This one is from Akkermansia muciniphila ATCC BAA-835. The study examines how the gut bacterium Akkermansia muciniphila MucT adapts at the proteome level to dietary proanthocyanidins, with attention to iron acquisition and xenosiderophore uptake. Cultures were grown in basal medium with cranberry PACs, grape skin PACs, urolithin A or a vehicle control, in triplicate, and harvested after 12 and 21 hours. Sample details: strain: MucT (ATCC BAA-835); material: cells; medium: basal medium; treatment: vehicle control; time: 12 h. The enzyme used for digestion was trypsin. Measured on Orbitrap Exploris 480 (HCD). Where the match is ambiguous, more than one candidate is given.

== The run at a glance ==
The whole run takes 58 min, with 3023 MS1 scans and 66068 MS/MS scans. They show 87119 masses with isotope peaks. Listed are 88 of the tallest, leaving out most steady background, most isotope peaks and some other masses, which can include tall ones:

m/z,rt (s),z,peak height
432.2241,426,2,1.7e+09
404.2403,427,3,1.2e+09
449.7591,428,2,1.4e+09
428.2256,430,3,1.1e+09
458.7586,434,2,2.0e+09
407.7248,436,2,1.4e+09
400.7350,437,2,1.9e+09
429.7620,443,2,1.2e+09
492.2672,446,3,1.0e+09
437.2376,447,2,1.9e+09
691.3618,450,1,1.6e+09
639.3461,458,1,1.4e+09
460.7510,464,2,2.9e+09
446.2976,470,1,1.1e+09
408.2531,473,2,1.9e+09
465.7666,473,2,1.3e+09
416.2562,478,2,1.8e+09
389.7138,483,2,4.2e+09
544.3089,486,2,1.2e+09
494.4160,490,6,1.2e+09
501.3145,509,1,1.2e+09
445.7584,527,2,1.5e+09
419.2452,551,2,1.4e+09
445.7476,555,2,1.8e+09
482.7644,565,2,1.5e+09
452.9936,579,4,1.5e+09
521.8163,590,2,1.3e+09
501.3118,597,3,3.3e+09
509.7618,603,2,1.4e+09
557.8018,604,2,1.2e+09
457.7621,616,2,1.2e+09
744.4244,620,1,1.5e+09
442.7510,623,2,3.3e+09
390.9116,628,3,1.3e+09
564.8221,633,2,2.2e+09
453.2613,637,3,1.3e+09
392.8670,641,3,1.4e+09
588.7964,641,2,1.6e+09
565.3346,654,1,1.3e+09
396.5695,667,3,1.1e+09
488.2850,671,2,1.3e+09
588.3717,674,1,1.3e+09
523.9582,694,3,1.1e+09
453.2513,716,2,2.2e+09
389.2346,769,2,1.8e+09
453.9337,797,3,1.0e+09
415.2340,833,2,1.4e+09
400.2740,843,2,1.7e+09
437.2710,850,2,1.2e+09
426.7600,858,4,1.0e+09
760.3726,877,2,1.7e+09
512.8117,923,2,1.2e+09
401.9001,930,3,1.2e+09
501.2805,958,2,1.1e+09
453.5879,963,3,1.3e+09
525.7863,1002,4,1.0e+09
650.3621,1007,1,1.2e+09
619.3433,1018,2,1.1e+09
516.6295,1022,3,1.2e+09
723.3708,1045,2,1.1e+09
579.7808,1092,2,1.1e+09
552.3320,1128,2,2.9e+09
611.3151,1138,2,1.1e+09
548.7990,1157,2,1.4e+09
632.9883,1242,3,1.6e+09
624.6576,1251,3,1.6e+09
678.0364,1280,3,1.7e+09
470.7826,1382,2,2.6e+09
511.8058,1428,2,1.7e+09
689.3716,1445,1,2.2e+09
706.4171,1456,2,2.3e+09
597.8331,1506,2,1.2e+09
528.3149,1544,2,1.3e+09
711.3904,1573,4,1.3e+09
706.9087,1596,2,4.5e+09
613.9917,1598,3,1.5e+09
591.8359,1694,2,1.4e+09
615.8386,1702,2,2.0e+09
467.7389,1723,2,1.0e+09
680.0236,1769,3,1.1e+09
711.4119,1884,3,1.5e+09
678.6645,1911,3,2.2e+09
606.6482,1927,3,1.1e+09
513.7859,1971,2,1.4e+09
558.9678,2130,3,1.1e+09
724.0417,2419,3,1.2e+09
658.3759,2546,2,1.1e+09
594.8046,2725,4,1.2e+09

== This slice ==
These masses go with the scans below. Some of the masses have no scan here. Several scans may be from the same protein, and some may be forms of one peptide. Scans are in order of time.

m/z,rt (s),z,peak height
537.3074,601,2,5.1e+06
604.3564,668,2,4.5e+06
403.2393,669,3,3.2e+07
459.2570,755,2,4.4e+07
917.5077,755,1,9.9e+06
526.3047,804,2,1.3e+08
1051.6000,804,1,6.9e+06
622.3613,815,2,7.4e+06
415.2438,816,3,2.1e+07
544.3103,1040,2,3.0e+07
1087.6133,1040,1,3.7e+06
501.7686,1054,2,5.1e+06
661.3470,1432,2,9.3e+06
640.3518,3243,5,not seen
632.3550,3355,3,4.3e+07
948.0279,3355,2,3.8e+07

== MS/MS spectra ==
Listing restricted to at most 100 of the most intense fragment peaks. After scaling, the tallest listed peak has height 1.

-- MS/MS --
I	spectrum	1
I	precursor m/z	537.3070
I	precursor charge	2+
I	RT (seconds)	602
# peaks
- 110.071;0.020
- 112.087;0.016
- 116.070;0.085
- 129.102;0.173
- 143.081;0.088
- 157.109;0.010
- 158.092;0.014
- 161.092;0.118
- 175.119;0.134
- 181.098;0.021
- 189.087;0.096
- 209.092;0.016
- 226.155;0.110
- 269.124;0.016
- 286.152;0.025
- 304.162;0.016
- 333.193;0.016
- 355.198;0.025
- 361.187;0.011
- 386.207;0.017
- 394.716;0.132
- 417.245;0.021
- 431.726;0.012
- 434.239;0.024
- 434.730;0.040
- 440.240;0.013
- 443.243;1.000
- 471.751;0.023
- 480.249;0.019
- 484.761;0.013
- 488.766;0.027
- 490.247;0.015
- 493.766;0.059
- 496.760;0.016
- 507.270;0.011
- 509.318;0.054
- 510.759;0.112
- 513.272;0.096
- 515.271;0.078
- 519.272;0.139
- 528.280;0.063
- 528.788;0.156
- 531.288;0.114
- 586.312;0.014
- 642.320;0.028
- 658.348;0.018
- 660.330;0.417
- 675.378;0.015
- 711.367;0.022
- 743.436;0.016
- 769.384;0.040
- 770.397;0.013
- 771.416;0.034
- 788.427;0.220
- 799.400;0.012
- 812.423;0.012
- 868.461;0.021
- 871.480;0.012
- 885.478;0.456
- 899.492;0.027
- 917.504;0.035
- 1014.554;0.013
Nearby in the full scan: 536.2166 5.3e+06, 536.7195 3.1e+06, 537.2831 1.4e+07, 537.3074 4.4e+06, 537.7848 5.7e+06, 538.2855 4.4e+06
Proposed peptide: REIGTTIQR
Posterior probability: 0.90
Source protein: Ribosome-binding factor A (rbfA, B2UQQ2)
Peaks accounted for: 528.788 is prec-NH3++, 175.119 is y1, 917.504 is y8, 899.492 is b8, 286.152 is b2, 658.348 is b6, 269.124 is b2-NH3, 112.087 is immonium R-NH3, 675.378 is y6, 158.092 is y1-NH3, 157.109 is y1-H2O

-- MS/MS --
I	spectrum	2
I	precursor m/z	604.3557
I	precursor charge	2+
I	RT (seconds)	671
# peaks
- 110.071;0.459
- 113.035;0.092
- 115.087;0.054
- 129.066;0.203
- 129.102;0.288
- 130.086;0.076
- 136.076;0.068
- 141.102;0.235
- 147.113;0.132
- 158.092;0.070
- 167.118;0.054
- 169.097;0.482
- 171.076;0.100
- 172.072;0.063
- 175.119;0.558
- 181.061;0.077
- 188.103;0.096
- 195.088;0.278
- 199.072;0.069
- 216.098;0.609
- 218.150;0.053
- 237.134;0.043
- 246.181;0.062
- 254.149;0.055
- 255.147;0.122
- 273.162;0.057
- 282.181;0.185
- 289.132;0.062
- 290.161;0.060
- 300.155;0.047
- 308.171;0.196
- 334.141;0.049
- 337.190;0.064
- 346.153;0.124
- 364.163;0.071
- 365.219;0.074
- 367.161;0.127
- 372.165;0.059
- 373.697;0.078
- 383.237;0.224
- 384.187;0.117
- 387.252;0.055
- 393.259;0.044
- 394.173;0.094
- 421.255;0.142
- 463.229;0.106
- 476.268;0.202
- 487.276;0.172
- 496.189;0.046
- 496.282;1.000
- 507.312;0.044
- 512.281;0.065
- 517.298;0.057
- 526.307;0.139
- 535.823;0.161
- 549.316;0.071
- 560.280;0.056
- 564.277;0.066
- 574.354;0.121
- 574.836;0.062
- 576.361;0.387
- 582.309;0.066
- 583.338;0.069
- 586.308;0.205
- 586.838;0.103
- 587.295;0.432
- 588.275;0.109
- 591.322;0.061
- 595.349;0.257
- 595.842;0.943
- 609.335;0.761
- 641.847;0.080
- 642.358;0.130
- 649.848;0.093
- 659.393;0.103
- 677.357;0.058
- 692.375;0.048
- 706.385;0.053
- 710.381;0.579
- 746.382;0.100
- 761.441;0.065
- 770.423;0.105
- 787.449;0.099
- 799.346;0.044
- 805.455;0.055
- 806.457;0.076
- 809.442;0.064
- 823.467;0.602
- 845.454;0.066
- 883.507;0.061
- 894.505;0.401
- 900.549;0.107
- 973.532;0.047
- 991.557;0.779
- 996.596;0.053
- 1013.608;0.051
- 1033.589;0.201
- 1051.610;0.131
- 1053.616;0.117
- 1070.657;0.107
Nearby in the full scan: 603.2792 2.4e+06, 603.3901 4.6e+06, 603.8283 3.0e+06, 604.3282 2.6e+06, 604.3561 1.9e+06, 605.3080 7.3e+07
Proposed peptide: HGLIQSAVARR
Posterior probability: 0.99
Source protein: Ribosome-binding factor A (rbfA, B2UQQ2)
Peaks accounted for: 595.842 is prec-NH3++, 175.119 is y1, 110.071 is immonium H, 195.088 is b2, 595.349 is prec-H2O++, 1033.589 is b10, 308.171 is b3, 535.823 is y10++, 421.255 is b4, 642.358 is y6-NH3, 1053.616 is y10-NH3, 1070.657 is y10, 900.549 is y8, 770.423 is y7-NH3, 659.393 is y6, 787.449 is y7, 806.457 is b8, 549.316 is b5, 158.092 is y1-NH3, 883.507 is y8-NH3, 290.161 is b3-H2O, 517.298 is b10++, 996.596 is y9-NH3, 1013.608 is y9, 507.312 is y9++, 393.259 is a4
Apparently also in the isolation window: TNPALTPEHVK (2+, m/z 603.83): 147.113 is y1, 216.098 is b2, 246.181 is y2, 383.237 is y3, 384.187 is b4, 512.281 is y4, 609.335 is y5, 710.381 is y6, 823.467 is y7, 894.505 is y8, 991.557 is y9

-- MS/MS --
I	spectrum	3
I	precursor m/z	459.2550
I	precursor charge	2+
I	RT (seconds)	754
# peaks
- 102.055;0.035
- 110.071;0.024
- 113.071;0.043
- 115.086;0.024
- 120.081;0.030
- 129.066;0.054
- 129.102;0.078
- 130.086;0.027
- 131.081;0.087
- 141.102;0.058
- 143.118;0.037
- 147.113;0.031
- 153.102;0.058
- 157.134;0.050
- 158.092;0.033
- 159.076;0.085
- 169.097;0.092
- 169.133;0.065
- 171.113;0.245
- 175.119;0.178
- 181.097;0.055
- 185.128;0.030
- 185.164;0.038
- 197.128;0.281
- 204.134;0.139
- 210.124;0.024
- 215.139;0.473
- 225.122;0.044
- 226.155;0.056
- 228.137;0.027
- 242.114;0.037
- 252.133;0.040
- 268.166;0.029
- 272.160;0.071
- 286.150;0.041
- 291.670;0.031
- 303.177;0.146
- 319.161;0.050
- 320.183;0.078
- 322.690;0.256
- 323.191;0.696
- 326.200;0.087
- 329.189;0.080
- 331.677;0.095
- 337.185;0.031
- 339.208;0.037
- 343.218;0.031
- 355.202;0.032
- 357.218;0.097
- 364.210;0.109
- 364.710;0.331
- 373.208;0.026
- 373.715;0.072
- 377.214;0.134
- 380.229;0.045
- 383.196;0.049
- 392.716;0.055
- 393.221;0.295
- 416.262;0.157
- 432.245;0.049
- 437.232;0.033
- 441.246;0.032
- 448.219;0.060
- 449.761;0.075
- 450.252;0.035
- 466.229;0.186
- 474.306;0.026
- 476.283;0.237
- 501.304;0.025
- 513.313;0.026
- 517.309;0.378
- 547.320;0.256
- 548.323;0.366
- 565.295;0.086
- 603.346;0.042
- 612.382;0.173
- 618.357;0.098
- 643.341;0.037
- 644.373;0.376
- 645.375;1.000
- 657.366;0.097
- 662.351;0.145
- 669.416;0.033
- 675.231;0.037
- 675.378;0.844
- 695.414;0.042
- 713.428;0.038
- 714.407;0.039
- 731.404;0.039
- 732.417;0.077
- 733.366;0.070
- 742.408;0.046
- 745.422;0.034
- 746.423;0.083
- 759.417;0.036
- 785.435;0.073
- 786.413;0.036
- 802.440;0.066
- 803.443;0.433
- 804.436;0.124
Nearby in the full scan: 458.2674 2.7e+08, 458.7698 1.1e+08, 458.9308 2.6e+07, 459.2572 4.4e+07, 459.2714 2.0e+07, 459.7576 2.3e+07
Proposed peptide: EIGTTIQR
Posterior probability: 0.98
Source protein: Ribosome-binding factor A (rbfA, B2UQQ2)
Peaks accounted for: 675.378 is y6, 215.139 is a2, 517.309 is y4, 175.119 is y1, 416.262 is y3, 303.177 is y2, 618.357 is y5, 657.366 is y6-H2O, 329.189 is y6-H2O++, 272.160 is a3, 383.196 is b4-H2O, 225.122 is b2-H2O, 286.150 is y2-NH3, 450.252 is prec-H2O++, 102.055 is a1, 158.092 is y1-NH3, 373.208 is internal IGTT
Apparently also in the isolation window: VIRDKTPVFDGK (3+, m/z 458.93): 147.113 is y1, 204.134 is y2, 319.161 is y3, 466.229 is y4, 565.295 is y5, 612.382 is b5, 662.351 is y6, 713.428 is b6

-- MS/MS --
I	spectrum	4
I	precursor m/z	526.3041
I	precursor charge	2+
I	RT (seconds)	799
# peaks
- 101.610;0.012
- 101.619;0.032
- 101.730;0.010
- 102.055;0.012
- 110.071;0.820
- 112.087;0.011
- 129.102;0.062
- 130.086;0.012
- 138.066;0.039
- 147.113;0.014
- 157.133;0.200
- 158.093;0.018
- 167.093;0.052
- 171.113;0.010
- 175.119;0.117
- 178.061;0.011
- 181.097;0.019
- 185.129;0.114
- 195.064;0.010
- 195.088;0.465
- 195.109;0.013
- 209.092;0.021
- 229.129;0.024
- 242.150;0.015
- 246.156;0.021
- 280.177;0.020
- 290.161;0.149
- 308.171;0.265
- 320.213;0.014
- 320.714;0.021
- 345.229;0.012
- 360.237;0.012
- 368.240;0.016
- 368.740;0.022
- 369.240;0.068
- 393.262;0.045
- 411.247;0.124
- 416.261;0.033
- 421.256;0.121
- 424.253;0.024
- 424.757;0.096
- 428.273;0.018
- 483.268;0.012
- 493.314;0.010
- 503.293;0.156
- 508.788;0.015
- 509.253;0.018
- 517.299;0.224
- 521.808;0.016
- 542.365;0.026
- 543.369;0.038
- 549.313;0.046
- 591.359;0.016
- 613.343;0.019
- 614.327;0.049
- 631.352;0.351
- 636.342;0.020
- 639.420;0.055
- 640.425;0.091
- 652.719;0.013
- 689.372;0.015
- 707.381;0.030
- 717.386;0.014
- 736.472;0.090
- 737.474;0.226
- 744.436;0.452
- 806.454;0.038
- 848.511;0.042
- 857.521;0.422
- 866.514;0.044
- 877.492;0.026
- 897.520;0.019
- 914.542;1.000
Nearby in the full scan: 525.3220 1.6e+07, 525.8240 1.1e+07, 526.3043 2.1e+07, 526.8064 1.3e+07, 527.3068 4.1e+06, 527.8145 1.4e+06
Against scan 2, the neutral mass is about 156.10 Da lighter. Shared peaks include that scan's b2, b3, b4, b5, b8 and y1. Shifted by that mass: scan 2's b10 to 877.492 (b9 here), y6 to 503.293 (y5 here), y7 to 631.352 (y6 here), y8 to 744.436 (y7 here), y9 to 857.521 (y8 here).
Proposed peptide: HGLIQSAVAR
Posterior probability: 0.99
Source protein: Ribosome-binding factor A (rbfA, B2UQQ2)
Peaks accounted for: 914.542 is y9, 110.071 is immonium H, 195.088 is b2, 744.436 is y7, 857.521 is y8, 631.352 is y6, 308.171 is b3, 517.299 is prec-H2O++, 503.293 is y5, 290.161 is b3-H2O, 421.256 is b4, 175.119 is y1, 167.093 is a2, 614.327 is y6-NH3, 549.313 is b5, 393.262 is a4, 806.454 is b8, 416.261 is y4, 707.381 is b7, 877.492 is b9, 229.129 is y2-NH3, 246.156 is y2, 636.342 is b6, 280.177 is a3, 613.343 is y6-H2O, 897.520 is y9-NH3, 158.093 is y1-NH3, 242.150 is internal IQ, 689.372 is b7-H2O, 112.087 is immonium R-NH3, 171.113 is internal GL

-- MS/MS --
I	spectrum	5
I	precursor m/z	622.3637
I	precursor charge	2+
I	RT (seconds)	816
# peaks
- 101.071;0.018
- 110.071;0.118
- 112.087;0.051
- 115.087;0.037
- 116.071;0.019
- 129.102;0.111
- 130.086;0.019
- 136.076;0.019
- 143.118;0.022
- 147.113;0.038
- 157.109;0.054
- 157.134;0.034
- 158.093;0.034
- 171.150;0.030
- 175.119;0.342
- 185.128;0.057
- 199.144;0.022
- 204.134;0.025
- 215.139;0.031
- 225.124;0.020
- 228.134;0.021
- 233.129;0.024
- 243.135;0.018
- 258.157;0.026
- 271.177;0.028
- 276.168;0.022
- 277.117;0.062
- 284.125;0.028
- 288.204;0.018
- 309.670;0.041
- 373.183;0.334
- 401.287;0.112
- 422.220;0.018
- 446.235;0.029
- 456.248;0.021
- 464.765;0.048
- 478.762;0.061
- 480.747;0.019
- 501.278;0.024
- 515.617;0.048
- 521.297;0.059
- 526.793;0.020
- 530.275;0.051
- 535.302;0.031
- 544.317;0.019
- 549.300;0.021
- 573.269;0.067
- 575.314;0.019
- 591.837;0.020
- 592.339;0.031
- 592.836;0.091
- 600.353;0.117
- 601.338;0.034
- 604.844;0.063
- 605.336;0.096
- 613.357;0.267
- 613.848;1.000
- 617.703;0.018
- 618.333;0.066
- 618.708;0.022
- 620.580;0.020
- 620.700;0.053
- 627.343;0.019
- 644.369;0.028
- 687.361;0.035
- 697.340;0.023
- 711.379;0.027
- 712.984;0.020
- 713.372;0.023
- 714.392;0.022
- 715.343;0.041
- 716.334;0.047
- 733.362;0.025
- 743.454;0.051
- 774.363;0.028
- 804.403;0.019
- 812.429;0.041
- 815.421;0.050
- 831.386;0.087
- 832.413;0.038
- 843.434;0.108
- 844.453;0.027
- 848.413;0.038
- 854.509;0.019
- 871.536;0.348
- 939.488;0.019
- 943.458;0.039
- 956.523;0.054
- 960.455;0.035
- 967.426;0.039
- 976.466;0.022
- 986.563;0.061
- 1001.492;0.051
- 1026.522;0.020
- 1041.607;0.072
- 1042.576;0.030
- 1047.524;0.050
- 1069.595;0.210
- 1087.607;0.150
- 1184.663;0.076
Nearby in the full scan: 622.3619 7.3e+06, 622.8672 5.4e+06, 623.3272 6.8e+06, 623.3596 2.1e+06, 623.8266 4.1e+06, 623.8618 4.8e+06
Proposed peptide: RTDKVNELLR
Posterior probability: 0.99
Source protein: Ribosome-binding factor A (rbfA, B2UQQ2)
Peaks accounted for: 613.848 is prec-NH3++, 871.536 is y7, 175.119 is y1, 373.183 is b3, 613.357 is prec-H2O++, 1069.595 is b9, 1087.607 is y9, 600.353 is b5, 401.287 is y3, 843.434 is b7, 1041.607 is a9, 478.762 is b8++, 986.563 is y8, 157.109 is y1-H2O, 956.523 is b8, 112.087 is immonium R-NH3, 743.454 is y6, 158.093 is y1-NH3, 535.302 is b9++, 215.139 is internal EL-CO, 271.177 is y2-NH3, 644.369 is y5, 258.157 is b2, 501.278 is b4, 714.392 is b6, 456.248 is internal VNEL, 225.124 is internal EL-H2O, 526.793 is b9-NH3++, 627.343 is y5-NH3, 854.509 is y7-NH3, 544.317 is y9++, 939.488 is b8-NH3, 243.135 is internal EL, 422.220 is b7++, 288.204 is y2

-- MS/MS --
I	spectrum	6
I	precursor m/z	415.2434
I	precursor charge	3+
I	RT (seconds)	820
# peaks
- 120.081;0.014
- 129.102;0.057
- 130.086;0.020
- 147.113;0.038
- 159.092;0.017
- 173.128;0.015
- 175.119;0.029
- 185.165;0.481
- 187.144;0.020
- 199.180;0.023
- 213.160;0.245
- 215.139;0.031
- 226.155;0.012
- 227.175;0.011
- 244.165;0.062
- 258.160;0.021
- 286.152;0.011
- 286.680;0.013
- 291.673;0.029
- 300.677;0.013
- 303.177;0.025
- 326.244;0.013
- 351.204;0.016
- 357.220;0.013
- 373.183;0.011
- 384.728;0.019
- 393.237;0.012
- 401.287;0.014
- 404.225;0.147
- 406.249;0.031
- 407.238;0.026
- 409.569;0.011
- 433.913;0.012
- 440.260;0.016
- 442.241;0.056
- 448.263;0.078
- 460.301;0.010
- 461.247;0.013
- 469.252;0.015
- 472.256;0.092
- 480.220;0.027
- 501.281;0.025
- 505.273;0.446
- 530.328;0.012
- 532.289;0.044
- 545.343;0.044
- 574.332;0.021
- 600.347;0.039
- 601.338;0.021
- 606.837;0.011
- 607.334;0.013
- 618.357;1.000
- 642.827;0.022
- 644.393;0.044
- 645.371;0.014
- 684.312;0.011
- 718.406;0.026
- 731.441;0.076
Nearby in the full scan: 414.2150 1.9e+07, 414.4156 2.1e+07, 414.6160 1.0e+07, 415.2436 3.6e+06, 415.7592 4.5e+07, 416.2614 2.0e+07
Same neutral mass as scan 5, at another charge and at about the same time. The peaks in common include scan 5's b3, b4, b5, y1 and y3.
Proposed peptide: RTDKVNELLR
Posterior probability: 0.90
Source protein: Ribosome-binding factor A (rbfA, B2UQQ2)
Peaks accounted for: 600.347 is b5, 291.673 is b5-H2O++, 175.119 is y1, 501.281 is b4, 401.287 is y3, 300.677 is b5++, 530.328 is y4, 373.183 is b3, 409.569 is prec-NH3+++
Apparently also in the isolation window: VIITTAGR (2+, m/z 415.76): 213.160 is b2, 303.177 is y3, 326.244 is b3, 404.225 is y4, 505.273 is y5, 618.357 is y6, 731.441 is y7

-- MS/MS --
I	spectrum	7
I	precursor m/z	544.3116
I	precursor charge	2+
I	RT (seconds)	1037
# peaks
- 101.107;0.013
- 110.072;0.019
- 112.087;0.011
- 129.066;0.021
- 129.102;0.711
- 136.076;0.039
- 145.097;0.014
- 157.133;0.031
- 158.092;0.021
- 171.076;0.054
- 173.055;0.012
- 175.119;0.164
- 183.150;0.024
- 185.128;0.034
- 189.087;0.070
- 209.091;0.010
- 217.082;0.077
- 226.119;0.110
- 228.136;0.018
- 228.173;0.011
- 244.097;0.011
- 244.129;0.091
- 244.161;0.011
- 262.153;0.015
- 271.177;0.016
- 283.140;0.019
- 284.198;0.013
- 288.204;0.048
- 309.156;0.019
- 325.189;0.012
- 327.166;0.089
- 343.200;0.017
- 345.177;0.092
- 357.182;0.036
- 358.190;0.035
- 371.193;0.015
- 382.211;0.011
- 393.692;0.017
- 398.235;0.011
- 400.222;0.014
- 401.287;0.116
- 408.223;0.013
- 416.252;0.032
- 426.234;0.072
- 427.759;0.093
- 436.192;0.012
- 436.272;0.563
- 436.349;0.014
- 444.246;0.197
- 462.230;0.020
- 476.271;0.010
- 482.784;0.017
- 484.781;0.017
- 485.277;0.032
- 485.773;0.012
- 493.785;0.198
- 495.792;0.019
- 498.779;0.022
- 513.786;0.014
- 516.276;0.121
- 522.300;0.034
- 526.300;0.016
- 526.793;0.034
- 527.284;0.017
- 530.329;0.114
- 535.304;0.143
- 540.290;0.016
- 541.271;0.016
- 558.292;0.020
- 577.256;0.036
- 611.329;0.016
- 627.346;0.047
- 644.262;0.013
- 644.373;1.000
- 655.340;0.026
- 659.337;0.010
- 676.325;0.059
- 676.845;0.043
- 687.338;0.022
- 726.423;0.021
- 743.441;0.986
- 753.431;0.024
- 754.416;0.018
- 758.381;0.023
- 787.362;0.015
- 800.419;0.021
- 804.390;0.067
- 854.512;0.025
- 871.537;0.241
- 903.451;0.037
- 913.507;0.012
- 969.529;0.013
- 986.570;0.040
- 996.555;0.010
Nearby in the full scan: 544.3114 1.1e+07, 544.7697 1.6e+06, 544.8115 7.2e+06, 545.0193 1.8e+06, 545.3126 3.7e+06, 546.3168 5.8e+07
Against scan 6, this peptide measures about 156.10 Da lighter. Shared peaks include scan 6's y1, y3 and y4. Shifted by that mass: scan 6's b3 to 217.082 (b2 here), b4 to 345.177 (b3 here), b5 to 444.246 (b4 here).
Proposed peptide: TDKVNELLR
Posterior probability: 0.99
Source protein: Ribosome-binding factor A (rbfA, B2UQQ2)
Peaks accounted for: 644.373 is y5, 743.441 is y6, 436.272 is y7++, 871.537 is y7, 493.785 is y8++, 444.246 is b4, 175.119 is y1, 535.304 is prec-H2O++, 401.287 is y3, 530.329 is y4, 427.759 is y7-NH3++, 345.177 is b3, 244.129 is internal DK, 327.166 is b3-H2O, 217.082 is b2, 426.234 is b4-H2O, 189.087 is a2, 288.204 is y2, 627.346 is y5-NH3, 986.570 is y8, 485.277 is y8-NH3++, 416.252 is a4, 854.512 is y7-NH3, 687.338 is b6, 158.092 is y1-NH3, 800.419 is b7, 558.292 is b5, 484.781 is y8-H2O++, 343.200 is internal DKV, 271.177 is y2-NH3, 969.529 is y8-NH3, 101.107 is immonium K, 913.507 is b8, 112.087 is immonium R-NH3, 228.173 is internal KV, 659.337 is a6
Apparently also in the isolation window: ALVQVDEASR (2+, m/z 544.29): 185.128 is b2, 262.153 is y2, 284.198 is b3, 462.230 is y4, 577.256 is y5, 676.325 is y6, 804.390 is y7, 903.451 is y8

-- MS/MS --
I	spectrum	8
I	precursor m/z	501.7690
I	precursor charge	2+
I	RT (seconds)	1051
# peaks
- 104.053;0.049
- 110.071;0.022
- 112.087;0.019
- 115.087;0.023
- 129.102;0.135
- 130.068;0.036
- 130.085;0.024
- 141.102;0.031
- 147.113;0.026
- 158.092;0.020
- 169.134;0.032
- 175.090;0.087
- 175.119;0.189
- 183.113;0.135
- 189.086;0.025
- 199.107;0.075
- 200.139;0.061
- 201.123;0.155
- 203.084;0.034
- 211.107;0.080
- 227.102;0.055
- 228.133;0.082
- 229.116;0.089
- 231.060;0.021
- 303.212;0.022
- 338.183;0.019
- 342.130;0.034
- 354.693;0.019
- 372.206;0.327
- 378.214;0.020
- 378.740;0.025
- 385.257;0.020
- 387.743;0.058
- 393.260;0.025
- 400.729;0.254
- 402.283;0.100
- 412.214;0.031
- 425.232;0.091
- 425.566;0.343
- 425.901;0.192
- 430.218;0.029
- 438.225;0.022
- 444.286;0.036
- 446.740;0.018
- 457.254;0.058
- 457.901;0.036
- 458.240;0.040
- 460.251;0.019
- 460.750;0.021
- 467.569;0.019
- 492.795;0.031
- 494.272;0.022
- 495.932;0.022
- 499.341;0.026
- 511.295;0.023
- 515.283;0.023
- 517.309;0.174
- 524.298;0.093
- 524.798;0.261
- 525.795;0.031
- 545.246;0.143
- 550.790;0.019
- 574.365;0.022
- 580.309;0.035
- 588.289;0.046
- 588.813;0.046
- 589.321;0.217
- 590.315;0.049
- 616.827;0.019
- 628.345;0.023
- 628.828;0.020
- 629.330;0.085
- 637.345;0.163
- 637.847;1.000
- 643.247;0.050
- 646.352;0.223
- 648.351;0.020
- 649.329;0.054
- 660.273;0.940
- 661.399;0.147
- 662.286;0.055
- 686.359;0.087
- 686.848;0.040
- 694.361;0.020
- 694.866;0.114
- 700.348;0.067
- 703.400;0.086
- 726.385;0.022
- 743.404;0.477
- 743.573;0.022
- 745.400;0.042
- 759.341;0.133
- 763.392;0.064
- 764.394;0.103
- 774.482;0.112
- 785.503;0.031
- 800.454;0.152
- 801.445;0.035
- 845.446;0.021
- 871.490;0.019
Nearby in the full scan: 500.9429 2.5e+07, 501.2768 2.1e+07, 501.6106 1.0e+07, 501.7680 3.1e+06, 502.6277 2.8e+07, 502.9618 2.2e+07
Proposed peptide: MAPSQVLEK
Posterior probability: 0.90
Source protein: Ribosome-binding factor A (rbfA, B2UQQ2)
Peaks accounted for: 400.729 is y7++, 800.454 is y7, 129.102 is y1-H2O, 175.090 is a2, 703.400 is y6, 104.053 is immonium M, 203.084 is b2, 147.113 is y1, 130.085 is y1-NH3, 871.490 is y8
Apparently also in the isolation window: RSWDDVPEDVKR (3+, m/z 501.25): 175.119 is y1, 303.212 is y2, 402.283 is y3, 430.218 is b3, 517.309 is y4, 545.246 is b4, 646.352 is y5, 660.273 is b5, 743.404 is y6, 759.341 is b6

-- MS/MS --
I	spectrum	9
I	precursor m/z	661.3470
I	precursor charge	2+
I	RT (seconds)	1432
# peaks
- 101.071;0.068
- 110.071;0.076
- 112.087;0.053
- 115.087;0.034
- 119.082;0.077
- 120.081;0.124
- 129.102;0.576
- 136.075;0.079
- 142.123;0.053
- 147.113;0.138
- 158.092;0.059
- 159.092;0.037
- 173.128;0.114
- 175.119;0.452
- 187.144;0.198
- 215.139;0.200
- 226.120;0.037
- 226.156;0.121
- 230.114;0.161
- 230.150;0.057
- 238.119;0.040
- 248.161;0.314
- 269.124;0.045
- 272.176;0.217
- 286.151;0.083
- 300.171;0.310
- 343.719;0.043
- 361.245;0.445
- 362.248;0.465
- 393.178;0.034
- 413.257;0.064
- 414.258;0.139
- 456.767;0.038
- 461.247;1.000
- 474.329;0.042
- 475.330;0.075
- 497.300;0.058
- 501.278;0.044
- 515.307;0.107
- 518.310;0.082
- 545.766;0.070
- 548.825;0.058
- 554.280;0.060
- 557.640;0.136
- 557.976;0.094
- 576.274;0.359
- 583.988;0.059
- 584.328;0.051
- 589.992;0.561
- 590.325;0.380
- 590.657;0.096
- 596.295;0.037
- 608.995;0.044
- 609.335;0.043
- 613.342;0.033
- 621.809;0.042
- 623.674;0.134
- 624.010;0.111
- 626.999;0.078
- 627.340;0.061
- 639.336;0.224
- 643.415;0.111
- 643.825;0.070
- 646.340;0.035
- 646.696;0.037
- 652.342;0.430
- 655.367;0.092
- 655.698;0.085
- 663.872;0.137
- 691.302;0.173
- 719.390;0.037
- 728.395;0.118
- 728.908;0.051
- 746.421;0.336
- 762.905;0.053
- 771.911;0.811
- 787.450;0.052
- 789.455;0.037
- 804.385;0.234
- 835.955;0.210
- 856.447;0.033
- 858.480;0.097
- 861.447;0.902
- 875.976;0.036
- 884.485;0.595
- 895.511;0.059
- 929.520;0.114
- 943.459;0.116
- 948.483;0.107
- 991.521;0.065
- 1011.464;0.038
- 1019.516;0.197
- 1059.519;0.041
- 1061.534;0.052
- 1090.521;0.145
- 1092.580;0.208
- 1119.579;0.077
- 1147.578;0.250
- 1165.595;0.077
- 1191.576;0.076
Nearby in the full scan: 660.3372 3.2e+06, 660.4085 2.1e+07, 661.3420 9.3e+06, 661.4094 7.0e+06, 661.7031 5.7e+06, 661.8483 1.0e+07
Proposed peptide: LTFRLDDSAQR
Posterior probability: 0.99
Source protein: Ribosome-binding factor A (rbfA, B2UQQ2)
Peaks accounted for: 461.247 is y4, 861.447 is b7, 175.119 is y1, 652.342 is prec-H2O++, 576.274 is y5, 746.421 is b6, 1147.578 is b10, 804.385 is y7, 215.139 is b2, 187.144 is a2, 1019.516 is b9, 691.302 is y6, 1090.521 is y9-NH3, 120.081 is immonium F, 943.459 is y8-NH3, 948.483 is b8, 286.151 is y2-NH3, 518.310 is b4, 1119.579 is a10, 1191.576 is y10-NH3, 545.766 is y9-NH3++, 101.071 is immonium Q, 991.521 is a9, 554.280 is y9++, 158.092 is y1-NH3, 112.087 is immonium R-NH3, 501.278 is b4-NH3, 596.295 is y10-NH3++

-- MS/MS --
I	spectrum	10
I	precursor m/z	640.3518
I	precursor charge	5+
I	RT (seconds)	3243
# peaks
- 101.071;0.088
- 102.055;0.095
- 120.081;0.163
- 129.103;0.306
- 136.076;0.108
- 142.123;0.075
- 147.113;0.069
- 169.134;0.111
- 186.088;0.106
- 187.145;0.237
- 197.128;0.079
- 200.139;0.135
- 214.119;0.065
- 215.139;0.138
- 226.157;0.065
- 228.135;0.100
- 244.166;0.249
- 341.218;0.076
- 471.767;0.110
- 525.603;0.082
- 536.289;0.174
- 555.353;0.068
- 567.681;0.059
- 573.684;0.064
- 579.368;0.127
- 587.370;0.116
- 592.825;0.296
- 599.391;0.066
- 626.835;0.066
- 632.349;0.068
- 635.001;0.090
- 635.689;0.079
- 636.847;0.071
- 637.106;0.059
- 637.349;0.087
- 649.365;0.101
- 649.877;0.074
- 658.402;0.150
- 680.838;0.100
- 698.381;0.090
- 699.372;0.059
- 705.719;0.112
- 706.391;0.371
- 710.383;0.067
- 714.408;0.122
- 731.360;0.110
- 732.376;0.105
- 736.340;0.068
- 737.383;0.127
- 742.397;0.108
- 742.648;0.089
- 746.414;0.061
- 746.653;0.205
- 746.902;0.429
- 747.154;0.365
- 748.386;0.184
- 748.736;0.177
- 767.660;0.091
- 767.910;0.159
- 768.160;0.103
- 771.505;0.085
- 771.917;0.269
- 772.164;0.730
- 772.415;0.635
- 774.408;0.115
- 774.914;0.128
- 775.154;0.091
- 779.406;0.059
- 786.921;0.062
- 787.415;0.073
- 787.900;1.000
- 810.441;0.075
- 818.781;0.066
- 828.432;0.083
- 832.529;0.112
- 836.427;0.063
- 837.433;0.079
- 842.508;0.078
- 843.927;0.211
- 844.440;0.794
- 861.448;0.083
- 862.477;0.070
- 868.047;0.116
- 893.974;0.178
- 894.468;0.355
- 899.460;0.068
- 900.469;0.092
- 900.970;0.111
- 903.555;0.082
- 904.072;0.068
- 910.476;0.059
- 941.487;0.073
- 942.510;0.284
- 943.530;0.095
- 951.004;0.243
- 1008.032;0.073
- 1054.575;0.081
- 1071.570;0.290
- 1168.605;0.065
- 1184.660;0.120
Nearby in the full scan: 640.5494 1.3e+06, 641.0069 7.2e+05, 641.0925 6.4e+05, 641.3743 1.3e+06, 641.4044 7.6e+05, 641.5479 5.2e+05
Against scan 9, the neutral mass is about 1876.04 Da heavier. Shared peaks include scan 9's b2, b6 and b7.
Proposed peptide: LTFRLDDSAQRGVDLVNLLEDIDKNLPK
Posterior probability: 0.99
Source protein: Ribosome-binding factor A (rbfA, B2UQQ2)
Peaks accounted for: 787.900 is b14++, 844.440 is b15++, 706.391 is y12++, 894.468 is b16++ 13C, 129.103 is y1-H2O, 592.825 is y10++, 1071.570 is y9, 942.510 is y8, 244.166 is y2, 951.004 is b17++, 187.145 is a2, 893.974 is b16++, 536.289 is y9++, 120.081 is immonium F, 215.139 is b2, 714.408 is y6, 1184.660 is y10, 471.767 is y8++, 649.365 is y11++, 102.055 is immonium E, 101.071 is immonium Q, 861.448 is b7, 525.603 is b14+++, 197.128 is b2-H2O, 341.218 is internal NLL, 147.113 is y1, 632.349 is y17+++, 599.391 is y5, 226.157 is y2-H2O, 746.414 is b6

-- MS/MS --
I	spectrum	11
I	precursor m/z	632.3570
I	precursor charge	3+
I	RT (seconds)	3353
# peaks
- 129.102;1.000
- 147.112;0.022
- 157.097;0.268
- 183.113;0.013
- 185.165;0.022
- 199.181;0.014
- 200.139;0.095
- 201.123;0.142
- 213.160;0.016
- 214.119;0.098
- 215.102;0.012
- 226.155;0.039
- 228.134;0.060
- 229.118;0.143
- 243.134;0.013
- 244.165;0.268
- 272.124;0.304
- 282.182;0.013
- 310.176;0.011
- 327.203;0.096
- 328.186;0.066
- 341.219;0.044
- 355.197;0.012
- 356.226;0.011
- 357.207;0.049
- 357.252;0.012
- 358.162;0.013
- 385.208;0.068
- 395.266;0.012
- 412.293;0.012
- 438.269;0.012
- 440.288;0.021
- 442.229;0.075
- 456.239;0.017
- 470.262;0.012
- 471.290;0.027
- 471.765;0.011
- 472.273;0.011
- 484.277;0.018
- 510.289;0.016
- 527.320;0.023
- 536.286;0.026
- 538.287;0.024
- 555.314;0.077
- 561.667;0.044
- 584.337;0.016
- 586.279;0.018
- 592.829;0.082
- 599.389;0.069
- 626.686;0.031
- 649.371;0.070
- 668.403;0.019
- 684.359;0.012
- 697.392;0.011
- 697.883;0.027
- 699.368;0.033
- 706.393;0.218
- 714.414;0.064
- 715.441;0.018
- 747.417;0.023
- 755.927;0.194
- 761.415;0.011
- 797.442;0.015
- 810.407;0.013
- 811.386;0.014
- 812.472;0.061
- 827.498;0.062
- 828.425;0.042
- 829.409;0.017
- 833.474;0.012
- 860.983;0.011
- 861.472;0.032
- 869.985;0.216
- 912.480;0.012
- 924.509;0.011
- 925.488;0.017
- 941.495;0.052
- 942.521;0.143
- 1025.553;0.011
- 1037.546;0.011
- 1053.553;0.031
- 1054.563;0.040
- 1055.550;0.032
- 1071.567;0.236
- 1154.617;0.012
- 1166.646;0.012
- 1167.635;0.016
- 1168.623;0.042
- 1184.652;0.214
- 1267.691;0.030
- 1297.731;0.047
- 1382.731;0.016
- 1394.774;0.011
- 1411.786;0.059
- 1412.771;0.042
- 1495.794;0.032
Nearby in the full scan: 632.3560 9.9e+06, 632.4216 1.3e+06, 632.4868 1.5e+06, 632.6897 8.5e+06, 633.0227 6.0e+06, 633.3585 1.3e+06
Against scan 10, the neutral mass is about 1302.67 Da lighter. Shared peaks include scan 10's y8, y8++, y9, y9++, y10, y10++, y11++ and y12++.
Proposed peptide: GVDLVNLLEDIDKNLPK
Posterior probability: 0.99
Source protein: Ribosome-binding factor A (rbfA, B2UQQ2)
Peaks accounted for: 129.102 is a2, 272.124 is b3, 157.097 is b2, 244.165 is y2, 1071.567 is y9, 706.393 is y12++, 869.985 is y15++, 1184.652 is y10, 755.927 is y13++, 942.521 is y8, 229.118 is internal DL, 201.123 is internal DL-CO, 214.119 is internal VN, 327.203 is internal LVN, 200.139 is internal NL-CO, 592.829 is y10++, 442.229 is internal DLVN, 649.371 is y11++, 599.389 is y5, 385.208 is b4, 328.186 is internal VDL, 714.414 is y6, 827.498 is y7, 812.472 is y14++, 228.134 is internal NL, 1411.786 is y12, 1297.731 is y11, 341.219 is internal NLL, 1054.563 is y9-H2O 13C, 226.155 is y2-H2O, 861.472 is y15-NH3++, 1053.553 is y9-H2O, 471.290 is y4, 697.883 is y12-NH3++, 536.286 is y9++, 747.417 is y13-NH3++, 147.112 is y1, 185.165 is internal LV-CO, 440.288 is internal LVNL, 484.277 is b5, 1167.635 is y10-NH3, 213.160 is internal LV, 243.134 is internal LE, 358.162 is internal LED, 357.252 is y3, 215.102 is internal VD, 470.262 is internal NLLE, 1166.646 is y10-H2O, 860.983 is y15-H2O++, 356.226 is internal KNL, 924.509 is y8-H2O, 471.765 is y8++, 697.392 is y6-NH3

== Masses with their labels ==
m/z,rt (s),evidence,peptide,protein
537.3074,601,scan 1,REIGTTIQR,rbfA
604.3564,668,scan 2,HGLIQSAVARR,rbfA
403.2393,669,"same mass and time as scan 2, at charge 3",HGLIQSAVARR,rbfA
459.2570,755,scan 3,EIGTTIQR,rbfA
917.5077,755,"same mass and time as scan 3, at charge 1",EIGTTIQR,rbfA
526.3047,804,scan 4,HGLIQSAVAR,rbfA
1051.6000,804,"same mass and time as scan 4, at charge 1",HGLIQSAVAR,rbfA
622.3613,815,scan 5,RTDKVNELLR,rbfA
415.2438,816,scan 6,RTDKVNELLR,rbfA
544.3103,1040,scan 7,TDKVNELLR,rbfA
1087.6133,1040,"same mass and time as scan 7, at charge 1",TDKVNELLR,rbfA
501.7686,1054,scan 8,MAPSQVLEK,rbfA
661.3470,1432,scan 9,LTFRLDDSAQR,rbfA
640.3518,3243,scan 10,LTFRLDDSAQRGVDLVNLLEDIDKNLPK,rbfA
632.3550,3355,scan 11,GVDLVNLLEDIDKNLPK,rbfA
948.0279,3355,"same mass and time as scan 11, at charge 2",GVDLVNLLEDIDKNLPK,rbfA

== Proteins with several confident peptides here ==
- Scans 1, 2, 3, 4, 5, 6, 7, 8, 9, 10 and 11: 10 peptides of Ribosome-binding factor A (rbfA, B2UQQ2). These scans cover residues 4-22, 55-63, 68-78 and 87-114 of its 125 residues.